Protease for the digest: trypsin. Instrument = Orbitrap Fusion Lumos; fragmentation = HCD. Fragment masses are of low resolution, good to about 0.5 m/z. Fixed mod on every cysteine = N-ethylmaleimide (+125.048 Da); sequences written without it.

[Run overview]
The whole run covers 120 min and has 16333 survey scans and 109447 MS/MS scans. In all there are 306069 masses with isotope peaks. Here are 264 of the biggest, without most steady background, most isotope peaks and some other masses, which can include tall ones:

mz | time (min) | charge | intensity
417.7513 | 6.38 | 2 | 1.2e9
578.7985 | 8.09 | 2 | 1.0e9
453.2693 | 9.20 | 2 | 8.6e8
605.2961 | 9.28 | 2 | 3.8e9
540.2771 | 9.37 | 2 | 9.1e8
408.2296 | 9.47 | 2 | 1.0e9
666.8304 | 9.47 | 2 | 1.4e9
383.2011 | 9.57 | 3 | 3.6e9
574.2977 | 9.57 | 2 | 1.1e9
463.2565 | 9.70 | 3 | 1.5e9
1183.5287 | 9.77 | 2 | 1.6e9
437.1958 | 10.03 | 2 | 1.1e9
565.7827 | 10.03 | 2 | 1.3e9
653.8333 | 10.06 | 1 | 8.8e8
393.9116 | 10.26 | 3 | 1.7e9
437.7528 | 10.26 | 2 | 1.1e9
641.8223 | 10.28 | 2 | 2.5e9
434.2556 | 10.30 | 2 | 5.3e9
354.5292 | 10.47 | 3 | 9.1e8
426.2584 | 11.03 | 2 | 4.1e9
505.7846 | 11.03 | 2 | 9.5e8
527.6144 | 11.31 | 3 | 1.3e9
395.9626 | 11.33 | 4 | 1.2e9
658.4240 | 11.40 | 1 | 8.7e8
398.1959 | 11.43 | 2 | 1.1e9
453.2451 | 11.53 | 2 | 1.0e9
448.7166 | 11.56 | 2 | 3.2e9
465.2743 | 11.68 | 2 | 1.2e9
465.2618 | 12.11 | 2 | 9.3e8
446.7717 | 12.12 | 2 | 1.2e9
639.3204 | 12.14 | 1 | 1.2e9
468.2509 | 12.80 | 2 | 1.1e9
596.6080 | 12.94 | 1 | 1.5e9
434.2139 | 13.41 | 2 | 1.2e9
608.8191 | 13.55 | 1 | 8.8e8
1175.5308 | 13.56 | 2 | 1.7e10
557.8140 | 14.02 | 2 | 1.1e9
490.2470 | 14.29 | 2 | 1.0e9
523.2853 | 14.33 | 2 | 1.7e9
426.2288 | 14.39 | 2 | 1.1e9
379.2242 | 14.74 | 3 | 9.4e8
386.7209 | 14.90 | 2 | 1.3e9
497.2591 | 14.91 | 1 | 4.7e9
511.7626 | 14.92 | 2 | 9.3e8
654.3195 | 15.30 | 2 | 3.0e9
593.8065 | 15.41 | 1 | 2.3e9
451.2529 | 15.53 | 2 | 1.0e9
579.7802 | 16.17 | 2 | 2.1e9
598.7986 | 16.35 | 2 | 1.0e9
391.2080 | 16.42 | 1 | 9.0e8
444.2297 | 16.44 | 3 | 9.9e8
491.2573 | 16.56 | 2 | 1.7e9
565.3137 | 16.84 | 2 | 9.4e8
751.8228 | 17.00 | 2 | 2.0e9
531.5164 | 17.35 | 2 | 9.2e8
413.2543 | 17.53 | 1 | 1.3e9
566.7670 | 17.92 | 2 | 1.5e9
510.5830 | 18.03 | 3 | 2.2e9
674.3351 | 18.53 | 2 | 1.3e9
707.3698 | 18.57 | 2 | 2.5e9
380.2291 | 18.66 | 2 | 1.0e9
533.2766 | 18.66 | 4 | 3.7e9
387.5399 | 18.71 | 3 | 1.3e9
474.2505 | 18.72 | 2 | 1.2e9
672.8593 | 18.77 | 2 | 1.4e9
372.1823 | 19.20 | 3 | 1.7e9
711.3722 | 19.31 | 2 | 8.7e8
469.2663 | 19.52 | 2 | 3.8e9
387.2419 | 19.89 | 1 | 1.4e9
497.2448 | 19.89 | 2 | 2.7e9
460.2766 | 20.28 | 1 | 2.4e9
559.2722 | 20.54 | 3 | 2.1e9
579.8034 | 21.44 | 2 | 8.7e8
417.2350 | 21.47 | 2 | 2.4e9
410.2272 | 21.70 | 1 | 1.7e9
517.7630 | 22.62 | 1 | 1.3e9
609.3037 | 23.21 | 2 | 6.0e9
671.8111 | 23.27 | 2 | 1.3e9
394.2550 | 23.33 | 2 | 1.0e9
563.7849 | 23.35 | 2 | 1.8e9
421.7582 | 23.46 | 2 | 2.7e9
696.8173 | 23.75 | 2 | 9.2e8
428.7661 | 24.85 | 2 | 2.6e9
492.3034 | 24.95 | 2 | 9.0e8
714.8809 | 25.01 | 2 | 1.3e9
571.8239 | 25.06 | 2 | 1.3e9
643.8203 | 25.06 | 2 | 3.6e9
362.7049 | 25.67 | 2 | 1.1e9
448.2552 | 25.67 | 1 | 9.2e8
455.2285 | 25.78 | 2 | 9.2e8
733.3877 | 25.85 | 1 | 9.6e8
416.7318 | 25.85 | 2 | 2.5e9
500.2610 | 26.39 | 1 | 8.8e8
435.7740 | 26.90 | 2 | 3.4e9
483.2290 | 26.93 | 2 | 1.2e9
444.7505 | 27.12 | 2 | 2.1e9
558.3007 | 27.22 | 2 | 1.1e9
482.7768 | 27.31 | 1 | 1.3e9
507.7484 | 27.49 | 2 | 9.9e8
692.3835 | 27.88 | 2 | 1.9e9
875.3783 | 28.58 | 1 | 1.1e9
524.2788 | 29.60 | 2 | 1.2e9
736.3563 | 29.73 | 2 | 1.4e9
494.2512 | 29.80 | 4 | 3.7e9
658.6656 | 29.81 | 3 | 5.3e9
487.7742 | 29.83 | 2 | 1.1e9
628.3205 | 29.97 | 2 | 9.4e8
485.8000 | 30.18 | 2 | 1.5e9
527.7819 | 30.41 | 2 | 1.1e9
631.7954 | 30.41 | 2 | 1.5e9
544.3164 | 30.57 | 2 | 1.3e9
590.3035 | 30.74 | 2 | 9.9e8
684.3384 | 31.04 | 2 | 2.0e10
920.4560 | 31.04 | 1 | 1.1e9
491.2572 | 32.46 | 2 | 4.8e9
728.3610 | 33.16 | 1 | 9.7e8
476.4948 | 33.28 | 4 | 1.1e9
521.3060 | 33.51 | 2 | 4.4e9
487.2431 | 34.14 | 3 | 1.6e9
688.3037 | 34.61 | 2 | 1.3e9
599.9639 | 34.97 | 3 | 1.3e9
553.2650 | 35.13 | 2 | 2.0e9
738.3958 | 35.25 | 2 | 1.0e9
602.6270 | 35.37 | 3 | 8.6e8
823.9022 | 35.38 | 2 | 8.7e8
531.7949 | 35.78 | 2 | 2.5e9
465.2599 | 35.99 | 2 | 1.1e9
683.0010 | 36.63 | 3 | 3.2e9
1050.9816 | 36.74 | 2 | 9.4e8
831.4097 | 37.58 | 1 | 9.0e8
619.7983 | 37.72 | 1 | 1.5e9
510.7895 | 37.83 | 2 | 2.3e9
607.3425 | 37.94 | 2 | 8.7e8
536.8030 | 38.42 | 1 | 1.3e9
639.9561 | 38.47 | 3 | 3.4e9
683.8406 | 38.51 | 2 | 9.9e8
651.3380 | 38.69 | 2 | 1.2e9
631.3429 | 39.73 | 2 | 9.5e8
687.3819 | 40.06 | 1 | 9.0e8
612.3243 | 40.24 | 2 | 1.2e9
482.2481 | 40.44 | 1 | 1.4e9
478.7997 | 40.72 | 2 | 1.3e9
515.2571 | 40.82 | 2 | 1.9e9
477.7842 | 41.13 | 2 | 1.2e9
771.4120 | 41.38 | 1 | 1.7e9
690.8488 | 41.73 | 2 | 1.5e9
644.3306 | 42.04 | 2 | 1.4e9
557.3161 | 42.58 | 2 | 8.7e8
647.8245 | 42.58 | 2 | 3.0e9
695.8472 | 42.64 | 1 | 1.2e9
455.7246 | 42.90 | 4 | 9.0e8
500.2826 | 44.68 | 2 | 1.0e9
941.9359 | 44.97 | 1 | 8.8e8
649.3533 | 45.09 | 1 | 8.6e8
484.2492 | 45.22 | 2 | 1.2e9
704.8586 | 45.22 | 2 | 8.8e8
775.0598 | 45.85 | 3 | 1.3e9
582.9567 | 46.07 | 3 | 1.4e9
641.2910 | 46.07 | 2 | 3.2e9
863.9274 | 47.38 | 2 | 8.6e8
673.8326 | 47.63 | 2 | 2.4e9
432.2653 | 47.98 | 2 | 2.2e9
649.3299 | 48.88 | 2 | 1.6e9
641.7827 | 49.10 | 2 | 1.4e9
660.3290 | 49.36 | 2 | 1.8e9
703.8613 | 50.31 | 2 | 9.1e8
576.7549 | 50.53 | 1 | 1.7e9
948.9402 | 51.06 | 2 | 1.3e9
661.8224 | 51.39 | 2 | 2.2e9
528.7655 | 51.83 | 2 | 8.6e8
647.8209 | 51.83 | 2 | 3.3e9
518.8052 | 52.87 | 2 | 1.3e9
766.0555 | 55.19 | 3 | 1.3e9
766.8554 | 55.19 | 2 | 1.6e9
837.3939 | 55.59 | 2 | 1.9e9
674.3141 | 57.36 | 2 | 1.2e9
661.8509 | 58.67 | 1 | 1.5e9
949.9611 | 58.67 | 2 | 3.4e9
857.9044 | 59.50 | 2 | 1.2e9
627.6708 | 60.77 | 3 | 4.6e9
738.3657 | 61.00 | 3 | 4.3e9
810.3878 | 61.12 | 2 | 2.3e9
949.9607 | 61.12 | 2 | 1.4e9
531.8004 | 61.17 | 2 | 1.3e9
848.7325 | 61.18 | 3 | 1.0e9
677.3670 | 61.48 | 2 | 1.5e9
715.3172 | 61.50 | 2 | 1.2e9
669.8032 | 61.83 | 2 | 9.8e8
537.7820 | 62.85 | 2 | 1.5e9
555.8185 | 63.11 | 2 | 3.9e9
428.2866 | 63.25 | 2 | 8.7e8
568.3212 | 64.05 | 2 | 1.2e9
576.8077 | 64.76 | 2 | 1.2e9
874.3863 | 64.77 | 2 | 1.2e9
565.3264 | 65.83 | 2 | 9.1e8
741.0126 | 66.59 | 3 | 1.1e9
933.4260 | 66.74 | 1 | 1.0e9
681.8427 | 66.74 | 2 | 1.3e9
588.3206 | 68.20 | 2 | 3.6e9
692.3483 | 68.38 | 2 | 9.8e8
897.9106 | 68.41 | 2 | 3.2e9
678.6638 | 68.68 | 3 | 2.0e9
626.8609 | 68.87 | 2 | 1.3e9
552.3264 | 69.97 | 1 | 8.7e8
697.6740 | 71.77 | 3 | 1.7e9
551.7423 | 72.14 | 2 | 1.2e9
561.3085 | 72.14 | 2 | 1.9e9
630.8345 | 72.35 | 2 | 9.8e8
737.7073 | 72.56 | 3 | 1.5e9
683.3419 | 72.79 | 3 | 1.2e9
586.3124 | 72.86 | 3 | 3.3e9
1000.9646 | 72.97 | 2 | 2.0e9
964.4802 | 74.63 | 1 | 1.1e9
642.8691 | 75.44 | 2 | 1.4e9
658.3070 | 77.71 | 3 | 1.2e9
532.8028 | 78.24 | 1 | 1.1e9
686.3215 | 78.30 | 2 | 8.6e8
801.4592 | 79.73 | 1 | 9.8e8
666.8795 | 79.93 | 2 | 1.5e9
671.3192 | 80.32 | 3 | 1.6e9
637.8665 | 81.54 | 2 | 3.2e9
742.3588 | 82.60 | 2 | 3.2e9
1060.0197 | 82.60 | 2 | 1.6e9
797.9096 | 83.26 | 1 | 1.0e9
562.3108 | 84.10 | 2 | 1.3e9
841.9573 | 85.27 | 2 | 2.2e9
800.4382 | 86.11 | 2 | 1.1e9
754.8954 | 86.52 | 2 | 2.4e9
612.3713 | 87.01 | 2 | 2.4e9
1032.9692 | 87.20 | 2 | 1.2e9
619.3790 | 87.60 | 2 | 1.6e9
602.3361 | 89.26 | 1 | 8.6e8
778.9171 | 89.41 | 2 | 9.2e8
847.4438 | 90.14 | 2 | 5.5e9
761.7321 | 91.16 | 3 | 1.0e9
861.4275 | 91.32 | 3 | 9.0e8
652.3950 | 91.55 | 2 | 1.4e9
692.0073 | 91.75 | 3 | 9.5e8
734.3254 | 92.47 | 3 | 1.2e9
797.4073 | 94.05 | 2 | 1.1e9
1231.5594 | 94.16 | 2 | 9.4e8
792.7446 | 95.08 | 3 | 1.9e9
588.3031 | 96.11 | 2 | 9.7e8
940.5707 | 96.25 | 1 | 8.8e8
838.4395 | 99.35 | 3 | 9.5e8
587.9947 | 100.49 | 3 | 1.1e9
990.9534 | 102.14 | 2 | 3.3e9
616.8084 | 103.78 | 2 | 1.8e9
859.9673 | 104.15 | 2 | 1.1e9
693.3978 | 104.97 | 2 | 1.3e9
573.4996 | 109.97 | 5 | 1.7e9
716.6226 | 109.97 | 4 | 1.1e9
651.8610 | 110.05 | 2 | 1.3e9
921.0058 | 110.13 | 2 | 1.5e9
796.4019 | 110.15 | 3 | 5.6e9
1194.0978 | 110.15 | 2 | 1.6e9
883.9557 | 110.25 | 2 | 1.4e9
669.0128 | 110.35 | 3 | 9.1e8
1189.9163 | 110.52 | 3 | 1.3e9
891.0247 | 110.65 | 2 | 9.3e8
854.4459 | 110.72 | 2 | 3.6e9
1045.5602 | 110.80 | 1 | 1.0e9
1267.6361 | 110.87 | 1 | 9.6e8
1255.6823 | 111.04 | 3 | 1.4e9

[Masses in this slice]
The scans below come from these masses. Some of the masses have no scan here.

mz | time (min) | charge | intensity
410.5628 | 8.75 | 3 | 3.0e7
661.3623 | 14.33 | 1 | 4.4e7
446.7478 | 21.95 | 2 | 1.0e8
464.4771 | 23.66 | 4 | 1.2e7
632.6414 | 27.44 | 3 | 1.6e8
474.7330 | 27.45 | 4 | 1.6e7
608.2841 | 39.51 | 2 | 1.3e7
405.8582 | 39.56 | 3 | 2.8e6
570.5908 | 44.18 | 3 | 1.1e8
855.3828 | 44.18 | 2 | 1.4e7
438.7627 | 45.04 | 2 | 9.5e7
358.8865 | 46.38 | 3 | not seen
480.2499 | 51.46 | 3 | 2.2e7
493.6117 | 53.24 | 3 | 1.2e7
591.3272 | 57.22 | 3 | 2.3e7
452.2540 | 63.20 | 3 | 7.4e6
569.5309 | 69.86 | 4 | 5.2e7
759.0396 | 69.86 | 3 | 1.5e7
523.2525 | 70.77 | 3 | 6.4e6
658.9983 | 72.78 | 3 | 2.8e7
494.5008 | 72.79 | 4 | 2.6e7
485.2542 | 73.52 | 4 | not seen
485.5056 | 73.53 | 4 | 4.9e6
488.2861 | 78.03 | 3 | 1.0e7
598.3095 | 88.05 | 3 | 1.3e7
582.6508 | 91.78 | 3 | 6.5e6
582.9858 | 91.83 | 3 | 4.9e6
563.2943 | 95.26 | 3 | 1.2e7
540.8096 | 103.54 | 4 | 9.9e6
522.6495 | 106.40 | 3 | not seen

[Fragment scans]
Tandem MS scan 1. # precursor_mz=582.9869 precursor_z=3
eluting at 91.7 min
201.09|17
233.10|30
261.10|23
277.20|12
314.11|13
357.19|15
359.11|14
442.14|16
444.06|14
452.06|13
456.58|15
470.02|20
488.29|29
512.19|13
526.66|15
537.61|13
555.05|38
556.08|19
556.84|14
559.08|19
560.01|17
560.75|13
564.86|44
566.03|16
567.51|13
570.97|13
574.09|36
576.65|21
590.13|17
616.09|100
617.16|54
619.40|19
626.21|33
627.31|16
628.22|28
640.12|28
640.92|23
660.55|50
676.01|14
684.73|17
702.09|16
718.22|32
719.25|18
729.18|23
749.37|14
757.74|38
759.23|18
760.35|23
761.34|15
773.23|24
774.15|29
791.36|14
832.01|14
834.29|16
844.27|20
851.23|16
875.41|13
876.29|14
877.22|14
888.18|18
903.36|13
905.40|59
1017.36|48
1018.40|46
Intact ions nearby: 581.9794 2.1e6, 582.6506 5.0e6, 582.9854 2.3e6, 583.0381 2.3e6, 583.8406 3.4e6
Leading candidate: KAELIAFEDLGAEALR selected as M+1
Estimated probability: 0.99
Peak identities:
y3	359.11
b4	442.14
y4	488.29
b5	555.05
y5	559.08
y10^2	560.75
prec-H2O^3	576.65
y6	616.09
y6 13C	617.16
b6	626.21
b6 13C	627.31
y7	729.18
b7	773.23
y8	844.27
b9	1017.36

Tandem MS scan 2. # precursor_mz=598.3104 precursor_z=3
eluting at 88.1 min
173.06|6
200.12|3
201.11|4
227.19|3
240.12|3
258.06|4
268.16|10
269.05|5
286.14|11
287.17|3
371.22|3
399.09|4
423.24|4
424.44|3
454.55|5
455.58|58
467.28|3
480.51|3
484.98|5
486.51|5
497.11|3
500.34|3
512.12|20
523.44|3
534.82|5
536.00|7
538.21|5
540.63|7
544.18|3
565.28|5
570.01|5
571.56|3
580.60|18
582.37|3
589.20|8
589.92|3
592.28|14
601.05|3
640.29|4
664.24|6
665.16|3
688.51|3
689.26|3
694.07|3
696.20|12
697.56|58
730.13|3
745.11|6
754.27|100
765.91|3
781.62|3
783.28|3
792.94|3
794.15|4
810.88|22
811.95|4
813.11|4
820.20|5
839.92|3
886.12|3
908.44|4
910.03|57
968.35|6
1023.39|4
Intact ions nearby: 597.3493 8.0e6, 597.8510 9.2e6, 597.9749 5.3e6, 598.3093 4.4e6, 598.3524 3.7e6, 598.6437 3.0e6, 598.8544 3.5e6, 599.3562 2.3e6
Leading candidate: GDILSREDLEQIFEK selected as M+1
Estimated probability: 0.98
Peak identities:
b2	173.06
b3-H2O	268.16
b3	286.14
b4	399.09
y3	423.24
b9^2	500.34
prec-H2O^3	592.28
y5	664.24
y11^2	697.56
y12^2	754.27
y13^2	810.88

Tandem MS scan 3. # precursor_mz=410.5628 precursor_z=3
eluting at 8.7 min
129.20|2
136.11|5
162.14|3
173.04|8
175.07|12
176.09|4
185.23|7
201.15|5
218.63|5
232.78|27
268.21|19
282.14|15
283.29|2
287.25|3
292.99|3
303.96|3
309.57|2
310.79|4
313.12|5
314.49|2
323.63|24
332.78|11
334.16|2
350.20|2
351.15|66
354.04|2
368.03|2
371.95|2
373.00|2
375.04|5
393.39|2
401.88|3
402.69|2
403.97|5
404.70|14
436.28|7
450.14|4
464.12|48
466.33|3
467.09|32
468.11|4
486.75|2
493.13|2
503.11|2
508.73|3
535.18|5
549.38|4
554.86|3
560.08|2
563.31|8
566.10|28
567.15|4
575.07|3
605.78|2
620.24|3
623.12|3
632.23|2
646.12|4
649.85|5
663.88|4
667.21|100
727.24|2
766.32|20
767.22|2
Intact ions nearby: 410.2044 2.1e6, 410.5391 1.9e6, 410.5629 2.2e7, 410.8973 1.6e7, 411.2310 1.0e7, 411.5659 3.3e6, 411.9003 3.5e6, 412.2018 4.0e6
Leading candidate: RGHLVTVYER
Estimated probability: 0.99
Peak identities:
imm Y	136.11
y1	175.07
b4^2	232.78
b5^2	282.14
b6-H2O^2	323.63
b6^2	332.78
b3	351.15
prec-H2O^3	404.70
b4 or b8^2	464.12
y3	467.09
y3 13C	468.11
y8^2	508.73
b5	563.31
y4	566.10
y4 13C	567.15
y5	667.21
y6	766.32
y6 13C	767.22

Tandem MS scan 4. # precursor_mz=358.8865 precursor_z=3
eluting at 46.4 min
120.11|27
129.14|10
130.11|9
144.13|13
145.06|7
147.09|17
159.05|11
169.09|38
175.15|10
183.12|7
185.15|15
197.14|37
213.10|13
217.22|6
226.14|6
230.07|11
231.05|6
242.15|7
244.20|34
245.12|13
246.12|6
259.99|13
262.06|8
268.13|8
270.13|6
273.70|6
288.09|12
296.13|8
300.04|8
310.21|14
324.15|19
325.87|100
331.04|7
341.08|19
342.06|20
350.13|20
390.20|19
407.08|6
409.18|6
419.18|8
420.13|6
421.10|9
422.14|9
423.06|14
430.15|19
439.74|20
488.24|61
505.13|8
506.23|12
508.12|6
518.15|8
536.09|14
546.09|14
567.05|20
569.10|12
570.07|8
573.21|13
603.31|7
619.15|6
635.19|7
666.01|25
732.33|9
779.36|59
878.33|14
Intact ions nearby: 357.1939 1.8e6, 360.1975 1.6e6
Leading candidate: VPVIVHWPK
Estimated probability: 0.99
Peak identities:
y1	147.09
imm W	159.05
a2	169.09
b2	197.14
y2-H2O	226.14
y2	244.20
a3	268.13
b3	296.13
y8^3	325.87
y6^2	390.20
b4	409.18
y3	430.15
y7^2	439.74
y8^2	488.24
b5	508.12
y4	567.05
y6	779.36
y7	878.33

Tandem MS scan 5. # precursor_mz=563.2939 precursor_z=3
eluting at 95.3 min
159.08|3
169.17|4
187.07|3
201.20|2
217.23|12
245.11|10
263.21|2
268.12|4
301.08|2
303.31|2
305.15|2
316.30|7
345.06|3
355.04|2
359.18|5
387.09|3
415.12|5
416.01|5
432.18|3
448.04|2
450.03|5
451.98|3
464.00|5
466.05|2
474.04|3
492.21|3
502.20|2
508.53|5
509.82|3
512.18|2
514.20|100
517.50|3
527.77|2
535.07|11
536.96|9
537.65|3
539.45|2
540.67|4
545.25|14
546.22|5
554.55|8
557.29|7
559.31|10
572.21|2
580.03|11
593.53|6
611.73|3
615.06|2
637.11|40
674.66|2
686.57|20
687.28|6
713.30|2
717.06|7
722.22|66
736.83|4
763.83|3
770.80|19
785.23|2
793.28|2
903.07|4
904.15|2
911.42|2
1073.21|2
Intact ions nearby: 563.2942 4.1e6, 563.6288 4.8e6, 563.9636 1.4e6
Leading candidate: FPAVSLGLWHNFGSR
Estimated probability: 0.99
Peak identities:
imm W	159.08
a2	217.23
b2	245.11
b4	415.12
y4	466.05
b5	502.20
y14^3	514.20
y9^2	536.96
b10^2	554.55
y5	580.03
b11^2	611.73
y11^2	637.11
y12^2	686.57
y13^2	722.22
y14^2	770.80
b8	785.23

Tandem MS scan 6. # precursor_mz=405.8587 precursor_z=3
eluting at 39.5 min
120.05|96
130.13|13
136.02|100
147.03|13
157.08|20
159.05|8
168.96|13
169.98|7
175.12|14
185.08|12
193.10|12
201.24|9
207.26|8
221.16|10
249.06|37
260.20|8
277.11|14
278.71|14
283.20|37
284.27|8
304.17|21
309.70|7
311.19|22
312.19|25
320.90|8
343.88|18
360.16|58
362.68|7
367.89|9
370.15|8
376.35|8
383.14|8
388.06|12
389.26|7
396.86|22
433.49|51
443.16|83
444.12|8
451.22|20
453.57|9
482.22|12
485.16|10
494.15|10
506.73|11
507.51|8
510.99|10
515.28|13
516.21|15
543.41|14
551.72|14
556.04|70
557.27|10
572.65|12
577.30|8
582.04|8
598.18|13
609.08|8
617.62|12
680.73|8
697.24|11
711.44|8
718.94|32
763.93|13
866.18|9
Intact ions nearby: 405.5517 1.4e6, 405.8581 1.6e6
Leading candidate: EGYFYIMHR
Estimated probability: 0.99
Peak identities:
imm F	120.05
imm Y	136.02
y1-H2O or y2^2	157.08
a2	159.05
b2-H2O	168.96
y1	175.12
b4^2	249.06
y4^2	278.71
y2	312.19
y5^2	360.16
y6^2	433.49
y3	443.16
y3 13C	444.12
y7^2	515.28
y4	556.04

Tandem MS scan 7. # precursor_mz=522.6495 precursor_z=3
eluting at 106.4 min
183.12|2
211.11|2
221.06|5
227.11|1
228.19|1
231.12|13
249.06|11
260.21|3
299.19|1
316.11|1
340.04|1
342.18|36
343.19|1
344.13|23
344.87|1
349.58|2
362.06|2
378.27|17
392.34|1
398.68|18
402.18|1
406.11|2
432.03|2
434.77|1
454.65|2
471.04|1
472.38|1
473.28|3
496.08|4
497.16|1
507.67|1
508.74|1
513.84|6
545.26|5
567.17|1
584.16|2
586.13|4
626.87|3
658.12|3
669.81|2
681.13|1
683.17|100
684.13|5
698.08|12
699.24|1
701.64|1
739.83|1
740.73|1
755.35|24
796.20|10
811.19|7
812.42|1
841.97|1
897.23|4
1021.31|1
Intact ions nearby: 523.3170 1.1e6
Leading candidate: KALAGGVTLGLAIEPR
Estimated probability: 0.95
Peak identities:
b5^2	221.06
y7^2	378.27
y4-H2O	496.08
y4-H2O 13C	497.16
y4	513.84
y6 or b8	698.08
y7	755.35
b9	811.19

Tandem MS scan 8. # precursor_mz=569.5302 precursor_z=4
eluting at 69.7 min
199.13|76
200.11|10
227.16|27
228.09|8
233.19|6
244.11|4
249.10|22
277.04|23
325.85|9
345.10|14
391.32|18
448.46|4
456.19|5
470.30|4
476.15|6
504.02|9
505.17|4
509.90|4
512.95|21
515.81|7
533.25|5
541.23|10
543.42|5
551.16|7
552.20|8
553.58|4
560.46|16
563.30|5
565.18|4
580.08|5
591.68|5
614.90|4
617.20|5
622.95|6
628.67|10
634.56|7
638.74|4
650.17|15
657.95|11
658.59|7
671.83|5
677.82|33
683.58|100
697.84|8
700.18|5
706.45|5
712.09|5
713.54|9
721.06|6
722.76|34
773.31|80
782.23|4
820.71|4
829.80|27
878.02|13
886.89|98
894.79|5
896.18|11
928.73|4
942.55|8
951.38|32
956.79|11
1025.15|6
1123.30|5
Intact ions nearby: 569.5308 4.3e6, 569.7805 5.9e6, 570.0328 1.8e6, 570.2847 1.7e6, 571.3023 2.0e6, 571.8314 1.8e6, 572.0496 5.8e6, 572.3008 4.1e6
Leading candidate: LIFENLTESYHYDPAHPTK
Estimated probability: 0.99
Peak identities:
a2	199.13
b2	227.16
y5^2	277.04
y6^2	325.85
y3	345.10
y9^2	533.25
y10^2	614.90
b5	617.20
y6	650.17
y17^3	683.58
y12^2	722.76
y13^2	773.31
y14^2	829.80
y15-H2O^2	878.02
y15^2	886.89
y16-H2O^2 or b8-H2O	942.55
y16^2	951.38
b16-H2O^2	956.79
y17^2	1025.15

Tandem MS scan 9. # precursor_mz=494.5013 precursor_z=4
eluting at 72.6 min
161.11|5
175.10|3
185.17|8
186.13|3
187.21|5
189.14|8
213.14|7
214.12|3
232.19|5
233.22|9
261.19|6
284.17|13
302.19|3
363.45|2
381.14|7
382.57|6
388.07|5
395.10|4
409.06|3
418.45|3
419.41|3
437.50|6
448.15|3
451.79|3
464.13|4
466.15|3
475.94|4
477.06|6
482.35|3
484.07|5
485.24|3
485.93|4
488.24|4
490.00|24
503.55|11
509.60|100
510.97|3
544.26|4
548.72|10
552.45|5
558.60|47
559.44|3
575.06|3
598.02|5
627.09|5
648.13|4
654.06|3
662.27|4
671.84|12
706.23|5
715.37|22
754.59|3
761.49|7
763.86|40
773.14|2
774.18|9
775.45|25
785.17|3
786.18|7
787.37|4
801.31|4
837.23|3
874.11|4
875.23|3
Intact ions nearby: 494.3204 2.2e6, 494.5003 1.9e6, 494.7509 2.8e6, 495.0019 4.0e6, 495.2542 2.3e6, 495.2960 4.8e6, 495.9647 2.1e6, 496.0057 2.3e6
Leading candidate: STIFPSFVGHTFAVHDGR
Estimated probability: 0.99
Peak identities:
a2	161.11
y1	175.10
b2	189.14
y2	232.19
b3-H2O	284.17
b3	302.19
prec-H2O^4	490.00
y14^3	509.60
y10^2	548.72
y15^3	558.60
y12^2	671.84
y13^2	715.37
y14^2	763.86
y7	801.31

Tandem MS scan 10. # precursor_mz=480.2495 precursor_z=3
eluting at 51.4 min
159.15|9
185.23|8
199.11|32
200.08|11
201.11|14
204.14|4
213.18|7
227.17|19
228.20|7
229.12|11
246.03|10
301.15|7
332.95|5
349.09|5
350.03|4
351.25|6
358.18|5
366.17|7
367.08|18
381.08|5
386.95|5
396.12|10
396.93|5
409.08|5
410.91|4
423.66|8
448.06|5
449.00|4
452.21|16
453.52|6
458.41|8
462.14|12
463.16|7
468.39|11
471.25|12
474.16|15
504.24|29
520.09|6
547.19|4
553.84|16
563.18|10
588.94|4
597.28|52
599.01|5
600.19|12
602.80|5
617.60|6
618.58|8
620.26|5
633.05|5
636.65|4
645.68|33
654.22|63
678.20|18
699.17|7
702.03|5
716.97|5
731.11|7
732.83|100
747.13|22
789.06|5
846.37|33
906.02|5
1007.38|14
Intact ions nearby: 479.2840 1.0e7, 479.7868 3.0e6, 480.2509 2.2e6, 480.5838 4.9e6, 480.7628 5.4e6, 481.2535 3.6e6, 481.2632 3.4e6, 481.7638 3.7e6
Leading candidate: MNSVTDIDFIRK
Estimated probability: 0.99
Peak identities:
b2	246.03
b3	332.95
b7^2	381.08
y6^2	396.12
y7^2	453.52
prec-H2O^3	474.16
y8^2	504.24
y9^2	553.84
y4	563.18
y10^2	597.28
y11^2	654.22
y5	678.20
y8	1007.38

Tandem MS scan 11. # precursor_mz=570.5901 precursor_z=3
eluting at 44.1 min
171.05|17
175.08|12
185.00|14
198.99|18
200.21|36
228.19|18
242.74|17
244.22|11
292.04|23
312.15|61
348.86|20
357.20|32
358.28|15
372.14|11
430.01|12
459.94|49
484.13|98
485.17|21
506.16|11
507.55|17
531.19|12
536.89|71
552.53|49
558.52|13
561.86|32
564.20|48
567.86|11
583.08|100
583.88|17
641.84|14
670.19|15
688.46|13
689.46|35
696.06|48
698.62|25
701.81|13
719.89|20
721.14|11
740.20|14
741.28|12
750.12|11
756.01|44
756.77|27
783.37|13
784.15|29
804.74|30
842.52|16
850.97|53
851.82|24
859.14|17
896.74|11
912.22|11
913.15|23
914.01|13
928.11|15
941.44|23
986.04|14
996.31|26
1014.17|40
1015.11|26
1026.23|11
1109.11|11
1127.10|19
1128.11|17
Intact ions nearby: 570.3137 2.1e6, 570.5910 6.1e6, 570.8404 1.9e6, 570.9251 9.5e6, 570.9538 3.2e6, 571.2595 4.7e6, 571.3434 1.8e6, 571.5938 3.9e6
Leading candidate: TPDGYEGMYLVGDHR
Estimated probability: 0.99
Peak identities:
y1	175.08
b2	198.99
y5^2	292.04
y2	312.15
y7^2	430.01
y4	484.13
y4 13C	485.17
b9^2	507.55
y14^3	536.89
b10^2	564.20
y5	583.08
y11^2	670.19
y6	696.06
y12^2	698.62
y13^2	756.01
y14^2	804.74
b8	850.97
b8 13C	851.82
y7	859.14
b9	1014.17
b9 13C	1015.11
b10	1127.10
b10 13C	1128.11

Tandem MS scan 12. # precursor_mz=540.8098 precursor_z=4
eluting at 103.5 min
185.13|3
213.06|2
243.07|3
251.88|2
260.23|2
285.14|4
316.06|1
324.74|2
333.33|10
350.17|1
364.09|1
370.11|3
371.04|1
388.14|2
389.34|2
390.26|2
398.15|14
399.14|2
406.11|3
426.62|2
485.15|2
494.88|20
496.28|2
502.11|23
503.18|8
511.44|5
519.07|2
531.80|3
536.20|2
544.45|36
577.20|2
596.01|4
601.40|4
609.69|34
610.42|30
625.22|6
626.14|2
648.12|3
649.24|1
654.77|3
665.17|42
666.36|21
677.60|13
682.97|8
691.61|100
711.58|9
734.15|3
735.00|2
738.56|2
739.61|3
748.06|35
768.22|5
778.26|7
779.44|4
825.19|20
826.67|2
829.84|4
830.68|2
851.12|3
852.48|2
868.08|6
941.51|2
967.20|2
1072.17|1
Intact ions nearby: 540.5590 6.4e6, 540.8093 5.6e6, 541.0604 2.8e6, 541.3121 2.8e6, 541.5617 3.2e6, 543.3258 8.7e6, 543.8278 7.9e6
Leading candidate: RQLLNILHVMYLYNQIK selected as M+1
Estimated probability: 0.99
Peak identities:
y2-NH3	243.07
b2	285.14
y5^2	333.33
b3	398.15
b3 13C	399.14
y4-NH3	485.15
b8^2	494.88
y4	502.11
y4 13C	503.18
b9^2	544.45
b10^2	609.69
b5	625.22
b5 13C	626.14
y5-NH3	648.12
y5-NH3 13C	649.24
y10^2	654.77
y5	665.17
y5 13C	666.36
b11^2	691.61
y11^2	711.58
b12^2	748.06
y6	778.26
y6 13C	779.44
y13^2	825.19
b13^2	829.84

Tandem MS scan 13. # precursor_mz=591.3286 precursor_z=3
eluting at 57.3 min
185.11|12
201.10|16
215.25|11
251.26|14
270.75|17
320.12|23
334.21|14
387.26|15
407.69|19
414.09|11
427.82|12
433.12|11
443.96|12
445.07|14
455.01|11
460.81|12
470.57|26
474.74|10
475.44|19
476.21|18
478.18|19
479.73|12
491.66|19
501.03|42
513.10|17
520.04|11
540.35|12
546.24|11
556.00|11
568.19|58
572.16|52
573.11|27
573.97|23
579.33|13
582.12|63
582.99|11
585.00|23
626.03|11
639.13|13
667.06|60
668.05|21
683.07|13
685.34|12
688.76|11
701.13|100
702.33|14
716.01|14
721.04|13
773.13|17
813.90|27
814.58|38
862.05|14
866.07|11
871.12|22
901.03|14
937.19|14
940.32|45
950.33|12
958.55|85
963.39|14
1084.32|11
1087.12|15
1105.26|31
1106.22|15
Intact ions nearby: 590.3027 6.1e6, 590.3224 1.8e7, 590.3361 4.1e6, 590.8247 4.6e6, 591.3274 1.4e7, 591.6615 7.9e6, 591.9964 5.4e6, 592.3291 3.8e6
Leading candidate: LRGQLVFGSIEAPAGEK
Estimated probability: 0.99
Peak identities:
b6^2	334.21
y8^2 or b7^2	407.69
b4	455.01
y10^2 or b9^2	479.73
y5	501.03
b5	568.19
y6	572.16
b6	667.06
b6 13C	668.05
y7	701.13
y7 13C	702.33
b7 or y8	814.58
b9 or y10	958.55
y11	1105.26
y11 13C	1106.22

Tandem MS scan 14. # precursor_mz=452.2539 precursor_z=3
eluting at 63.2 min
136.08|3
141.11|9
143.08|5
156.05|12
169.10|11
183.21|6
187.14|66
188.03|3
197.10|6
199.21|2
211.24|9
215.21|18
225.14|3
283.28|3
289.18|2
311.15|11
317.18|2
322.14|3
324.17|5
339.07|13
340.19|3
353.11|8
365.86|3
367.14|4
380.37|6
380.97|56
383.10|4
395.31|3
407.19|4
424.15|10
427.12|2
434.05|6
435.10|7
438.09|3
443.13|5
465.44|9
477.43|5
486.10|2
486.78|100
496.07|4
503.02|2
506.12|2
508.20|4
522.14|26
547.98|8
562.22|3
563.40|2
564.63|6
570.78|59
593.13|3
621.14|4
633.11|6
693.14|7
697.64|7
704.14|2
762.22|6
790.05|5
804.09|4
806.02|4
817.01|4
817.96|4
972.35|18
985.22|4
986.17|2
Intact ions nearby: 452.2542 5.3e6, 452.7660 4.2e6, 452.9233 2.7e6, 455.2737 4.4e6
Leading candidate: TLPAPLEHINLH
Estimated probability: 0.99
Peak identities:
y1	156.05
a2	187.14
b2	215.21
b7-H2O^2 or b7-NH3^2	353.11
y10^3	380.97
y7^2	438.09
y8^2 or b9^2	486.78
y4	496.07
y9^2	522.14
y10^2	570.78
b6	593.13
y5	633.11
y6	762.22
y8 or b9	972.35

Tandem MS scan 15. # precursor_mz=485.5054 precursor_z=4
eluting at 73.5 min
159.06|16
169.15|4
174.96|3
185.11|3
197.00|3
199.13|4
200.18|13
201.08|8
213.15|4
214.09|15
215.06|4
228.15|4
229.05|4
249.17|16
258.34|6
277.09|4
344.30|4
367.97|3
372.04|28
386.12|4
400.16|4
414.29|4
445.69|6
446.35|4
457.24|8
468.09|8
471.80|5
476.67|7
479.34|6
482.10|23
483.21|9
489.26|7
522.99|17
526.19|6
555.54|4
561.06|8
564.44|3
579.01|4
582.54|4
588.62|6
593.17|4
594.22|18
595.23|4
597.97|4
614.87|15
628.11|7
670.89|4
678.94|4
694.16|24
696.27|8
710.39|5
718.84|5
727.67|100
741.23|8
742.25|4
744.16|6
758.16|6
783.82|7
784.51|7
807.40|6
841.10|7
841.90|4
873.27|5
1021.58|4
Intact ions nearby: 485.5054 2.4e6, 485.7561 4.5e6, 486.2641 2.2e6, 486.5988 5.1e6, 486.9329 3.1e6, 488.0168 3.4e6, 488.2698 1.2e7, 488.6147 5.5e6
Leading candidate: SAVNIPQHAFDYLGIHR selected as M+1
Estimated probability: 0.99
Peak identities:
b2	159.06
y1	174.96
b4	372.04
a5	457.24
b5-NH3	468.09
y4	482.10
y4 13C	483.21
y13^3	522.99
y14^3	561.06
y15^3	594.22
y10^2	614.87
y11^2	678.94
b7	710.39
y12^2	727.67
y13^2	783.82
y14^2	841.10

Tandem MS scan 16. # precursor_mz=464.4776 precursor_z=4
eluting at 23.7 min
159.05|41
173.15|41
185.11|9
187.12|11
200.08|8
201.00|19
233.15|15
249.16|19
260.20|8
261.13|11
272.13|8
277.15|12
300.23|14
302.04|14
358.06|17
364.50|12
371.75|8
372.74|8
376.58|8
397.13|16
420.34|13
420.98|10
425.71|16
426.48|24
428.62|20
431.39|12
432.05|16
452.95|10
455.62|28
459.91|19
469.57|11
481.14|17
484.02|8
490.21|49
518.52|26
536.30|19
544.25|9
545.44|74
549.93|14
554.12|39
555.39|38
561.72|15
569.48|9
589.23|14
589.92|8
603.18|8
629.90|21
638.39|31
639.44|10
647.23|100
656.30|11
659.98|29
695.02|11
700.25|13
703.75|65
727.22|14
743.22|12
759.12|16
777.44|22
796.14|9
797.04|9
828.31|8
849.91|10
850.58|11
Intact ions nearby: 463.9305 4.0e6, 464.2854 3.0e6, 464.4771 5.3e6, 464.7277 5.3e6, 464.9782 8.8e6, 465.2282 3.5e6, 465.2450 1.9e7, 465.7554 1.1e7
Leading candidate: TAEFLWQEGHTAHATR
Estimated probability: 0.99
Peak identities:
imm W	159.05
b2	173.15
b3	302.04
y8^2	425.71
y4	484.02
y9^2	490.21
b5-H2O	544.25
y10^2	554.12
y5	555.39
y11-H2O^2 or y6-H2O	638.39
y11^2	647.23
y6	656.30
y12^2	703.75
y13^2	777.44
y8	850.58

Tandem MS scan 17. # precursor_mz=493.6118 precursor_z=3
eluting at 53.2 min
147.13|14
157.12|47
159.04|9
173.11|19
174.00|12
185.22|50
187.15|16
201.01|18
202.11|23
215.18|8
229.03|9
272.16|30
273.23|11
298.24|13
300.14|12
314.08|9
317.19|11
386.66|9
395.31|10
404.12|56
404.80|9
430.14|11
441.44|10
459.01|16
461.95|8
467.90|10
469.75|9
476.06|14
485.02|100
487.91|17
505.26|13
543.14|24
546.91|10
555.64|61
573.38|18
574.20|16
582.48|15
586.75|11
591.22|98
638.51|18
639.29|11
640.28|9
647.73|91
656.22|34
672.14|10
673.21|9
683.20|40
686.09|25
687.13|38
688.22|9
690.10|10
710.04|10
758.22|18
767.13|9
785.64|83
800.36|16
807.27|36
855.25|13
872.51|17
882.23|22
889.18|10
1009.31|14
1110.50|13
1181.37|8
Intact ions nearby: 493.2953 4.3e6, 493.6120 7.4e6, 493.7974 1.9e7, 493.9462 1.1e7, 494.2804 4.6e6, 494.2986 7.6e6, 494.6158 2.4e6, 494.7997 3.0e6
Leading candidate: IALATSDPHALLEK
Estimated probability: 0.99
Peak identities:
y1	147.13
a2	157.12
b2	185.22
b3	298.24
y7^2	404.12
y8^2	461.95
prec-H2O^3	487.91
y9^2	505.26
y10^2	555.64
y5	573.38
y11^2	591.22
y12^2	647.73
y13^2	683.20
y7	807.27
y10	1110.50
y11	1181.37

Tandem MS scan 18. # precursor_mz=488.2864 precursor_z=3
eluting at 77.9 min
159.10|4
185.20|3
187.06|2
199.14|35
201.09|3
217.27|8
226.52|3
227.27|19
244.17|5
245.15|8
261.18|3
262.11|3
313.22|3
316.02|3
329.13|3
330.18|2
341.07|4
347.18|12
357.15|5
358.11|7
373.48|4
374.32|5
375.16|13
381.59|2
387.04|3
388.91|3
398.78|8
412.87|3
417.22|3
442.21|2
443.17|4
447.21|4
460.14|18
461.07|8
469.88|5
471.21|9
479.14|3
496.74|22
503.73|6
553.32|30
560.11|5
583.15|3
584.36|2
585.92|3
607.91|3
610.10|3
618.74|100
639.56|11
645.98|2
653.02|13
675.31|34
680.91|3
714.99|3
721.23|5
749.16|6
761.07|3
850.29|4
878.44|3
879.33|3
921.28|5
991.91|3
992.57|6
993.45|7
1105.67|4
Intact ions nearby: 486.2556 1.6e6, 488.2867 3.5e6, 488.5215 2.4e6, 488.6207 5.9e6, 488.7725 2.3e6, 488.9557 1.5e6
Leading candidate: LLMLAAEHILNPK
Estimated probability: 0.99
Peak identities:
a2	199.14
y2	244.17
y4 or b4	471.21
y9^2 or b9^2	496.74
y10^2 or b10^2	553.32
y11^2	618.74
y12^2	675.31
y6	721.23
y7	850.29

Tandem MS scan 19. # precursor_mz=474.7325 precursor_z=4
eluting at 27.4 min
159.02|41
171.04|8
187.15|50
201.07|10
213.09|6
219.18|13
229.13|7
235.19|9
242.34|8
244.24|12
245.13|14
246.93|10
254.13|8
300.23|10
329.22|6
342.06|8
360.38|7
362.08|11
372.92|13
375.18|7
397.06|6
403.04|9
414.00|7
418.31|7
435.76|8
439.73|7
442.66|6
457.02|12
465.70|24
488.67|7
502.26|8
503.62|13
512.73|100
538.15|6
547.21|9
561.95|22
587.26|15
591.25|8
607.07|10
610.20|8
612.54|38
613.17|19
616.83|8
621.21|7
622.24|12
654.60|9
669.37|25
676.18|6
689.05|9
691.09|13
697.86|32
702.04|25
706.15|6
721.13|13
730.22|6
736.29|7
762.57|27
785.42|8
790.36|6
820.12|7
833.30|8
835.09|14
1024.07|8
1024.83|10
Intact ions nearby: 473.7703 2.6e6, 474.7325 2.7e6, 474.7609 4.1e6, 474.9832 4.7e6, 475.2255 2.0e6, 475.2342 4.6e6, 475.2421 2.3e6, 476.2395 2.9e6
Leading candidate: DAADEGLTVPHVSEDGRK
Estimated probability: 0.99
Peak identities:
a2	159.02
b2	187.15
b4	372.92
y13^3	465.70
b5	502.26
y9^2	512.73
y15^3	547.21
y5-NH3	587.26
y11^2	612.54
y12^2	669.37
y13-H2O^2	689.05
y6	691.09
y13^2	697.86
y14^2	762.57
y7	790.36
y15^2	820.12

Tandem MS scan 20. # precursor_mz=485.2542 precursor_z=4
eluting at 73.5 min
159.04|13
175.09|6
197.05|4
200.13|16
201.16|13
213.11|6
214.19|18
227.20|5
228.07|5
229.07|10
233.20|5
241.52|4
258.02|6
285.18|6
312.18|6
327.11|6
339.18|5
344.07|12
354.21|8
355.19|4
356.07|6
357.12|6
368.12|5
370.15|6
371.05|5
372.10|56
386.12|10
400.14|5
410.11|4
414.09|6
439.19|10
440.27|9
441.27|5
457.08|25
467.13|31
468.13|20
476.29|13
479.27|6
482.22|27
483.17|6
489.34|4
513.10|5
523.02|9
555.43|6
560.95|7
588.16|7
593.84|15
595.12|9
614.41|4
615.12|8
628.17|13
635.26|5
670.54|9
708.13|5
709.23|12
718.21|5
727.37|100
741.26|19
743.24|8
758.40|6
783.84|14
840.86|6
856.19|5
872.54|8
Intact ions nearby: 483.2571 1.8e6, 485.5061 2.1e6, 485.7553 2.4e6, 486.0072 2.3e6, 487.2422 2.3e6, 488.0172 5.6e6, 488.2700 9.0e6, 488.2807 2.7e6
Leading candidate: SAVNIPQHAFDYLGIHR
Estimated probability: 0.99
Peak identities:
b2	159.04
y1	175.09
b3	258.02
y2	312.18
a4	344.07
b4-H2O	354.21
b4	372.10
b5-H2O	467.13
y4	482.22
y4 13C	483.17
y13^3	523.02
y5	595.12
y12^2	727.37
y6-NH3	741.26
y6	758.40
y13^2	783.84
y14^2	840.86

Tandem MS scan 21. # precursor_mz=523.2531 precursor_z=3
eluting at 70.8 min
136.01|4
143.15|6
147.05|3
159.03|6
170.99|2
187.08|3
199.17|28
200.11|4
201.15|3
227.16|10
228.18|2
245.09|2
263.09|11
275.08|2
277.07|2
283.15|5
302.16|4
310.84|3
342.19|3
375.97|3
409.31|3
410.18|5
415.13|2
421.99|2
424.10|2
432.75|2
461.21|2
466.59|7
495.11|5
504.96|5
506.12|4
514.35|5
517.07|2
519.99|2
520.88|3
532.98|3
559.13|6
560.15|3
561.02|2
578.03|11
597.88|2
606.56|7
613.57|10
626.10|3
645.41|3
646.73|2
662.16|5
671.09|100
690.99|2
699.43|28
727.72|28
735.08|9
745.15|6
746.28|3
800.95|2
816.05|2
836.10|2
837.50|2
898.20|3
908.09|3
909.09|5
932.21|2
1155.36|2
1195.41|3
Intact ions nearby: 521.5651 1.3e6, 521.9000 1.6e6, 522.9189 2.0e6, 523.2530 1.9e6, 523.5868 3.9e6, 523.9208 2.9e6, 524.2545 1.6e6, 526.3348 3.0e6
Leading candidate: LIDADMYWHFQK selected as M+1
Estimated probability: 0.99
Peak identities:
imm Y	136.01
y1	147.05
imm W	159.03
a2	199.17
b2	227.16
y2	275.08
b3	342.19
y3	421.99
y4	559.13
y8^2	578.03
y9^2	613.57
b10^2	646.73
y10^2	671.09
y11^2	727.72
y5	745.15
y5 13C	746.28

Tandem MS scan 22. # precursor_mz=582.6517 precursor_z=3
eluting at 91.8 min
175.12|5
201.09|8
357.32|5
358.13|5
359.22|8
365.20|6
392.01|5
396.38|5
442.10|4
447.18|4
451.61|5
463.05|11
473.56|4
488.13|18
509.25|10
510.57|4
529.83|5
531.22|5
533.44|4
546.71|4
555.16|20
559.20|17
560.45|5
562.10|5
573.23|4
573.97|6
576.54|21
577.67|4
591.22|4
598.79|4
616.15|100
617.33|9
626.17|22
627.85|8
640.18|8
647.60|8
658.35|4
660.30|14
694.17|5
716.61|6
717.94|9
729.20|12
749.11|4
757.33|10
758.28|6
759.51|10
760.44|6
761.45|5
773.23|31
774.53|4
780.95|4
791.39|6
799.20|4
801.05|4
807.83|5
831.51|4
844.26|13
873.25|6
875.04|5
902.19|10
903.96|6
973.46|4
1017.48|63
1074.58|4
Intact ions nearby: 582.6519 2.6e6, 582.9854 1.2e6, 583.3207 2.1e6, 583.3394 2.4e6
Leading candidate: KAELIAFEDLGAEALR
Estimated probability: 0.99
Peak identities:
b4	442.10
b8^2	451.61
y4	488.13
b9^2	509.25
b5	555.16
y5	559.20
prec-H2O^3	576.54
y6	616.15
y6 13C	617.33
b6	626.17
b13^2	694.17
y7	729.20
b7	773.23
y8	844.26
b8	902.19
y9	973.46
b9	1017.48

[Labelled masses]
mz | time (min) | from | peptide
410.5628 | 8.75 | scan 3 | RGHLVTVYER
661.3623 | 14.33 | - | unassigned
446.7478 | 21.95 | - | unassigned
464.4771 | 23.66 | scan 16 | TAEFLWQEGHTAHATR
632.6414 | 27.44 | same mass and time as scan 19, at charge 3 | DAADEGLTVPHVSEDGRK
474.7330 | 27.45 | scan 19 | DAADEGLTVPHVSEDGRK
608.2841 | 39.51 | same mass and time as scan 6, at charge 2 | EGYFYIMHR
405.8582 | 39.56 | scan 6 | EGYFYIMHR
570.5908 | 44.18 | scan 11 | TPDGYEGMYLVGDHR
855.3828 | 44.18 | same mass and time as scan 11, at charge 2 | TPDGYEGMYLVGDHR
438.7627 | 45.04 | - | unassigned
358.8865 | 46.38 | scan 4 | VPVIVHWPK
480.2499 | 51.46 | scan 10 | MNSVTDIDFIRK
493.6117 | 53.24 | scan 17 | IALATSDPHALLEK
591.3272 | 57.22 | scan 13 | LRGQLVFGSIEAPAGEK
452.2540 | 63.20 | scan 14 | TLPAPLEHINLH
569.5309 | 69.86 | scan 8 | LIFENLTESYHYDPAHPTK
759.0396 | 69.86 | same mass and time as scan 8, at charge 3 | LIFENLTESYHYDPAHPTK
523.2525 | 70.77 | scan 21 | LIDADMYWHFQK selected as M+1
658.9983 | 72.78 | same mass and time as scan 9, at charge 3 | STIFPSFVGHTFAVHDGR
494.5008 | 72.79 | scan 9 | STIFPSFVGHTFAVHDGR
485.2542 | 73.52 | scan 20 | SAVNIPQHAFDYLGIHR
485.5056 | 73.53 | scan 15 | SAVNIPQHAFDYLGIHR selected as M+1
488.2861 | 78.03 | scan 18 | LLMLAAEHILNPK
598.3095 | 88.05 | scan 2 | GDILSREDLEQIFEK selected as M+1
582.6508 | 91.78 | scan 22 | KAELIAFEDLGAEALR
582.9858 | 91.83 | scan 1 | KAELIAFEDLGAEALR selected as M+1
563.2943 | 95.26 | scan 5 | FPAVSLGLWHNFGSR
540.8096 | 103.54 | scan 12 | RQLLNILHVMYLYNQIK selected as M+1
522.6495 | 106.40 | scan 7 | KALAGGVTLGLAIEPR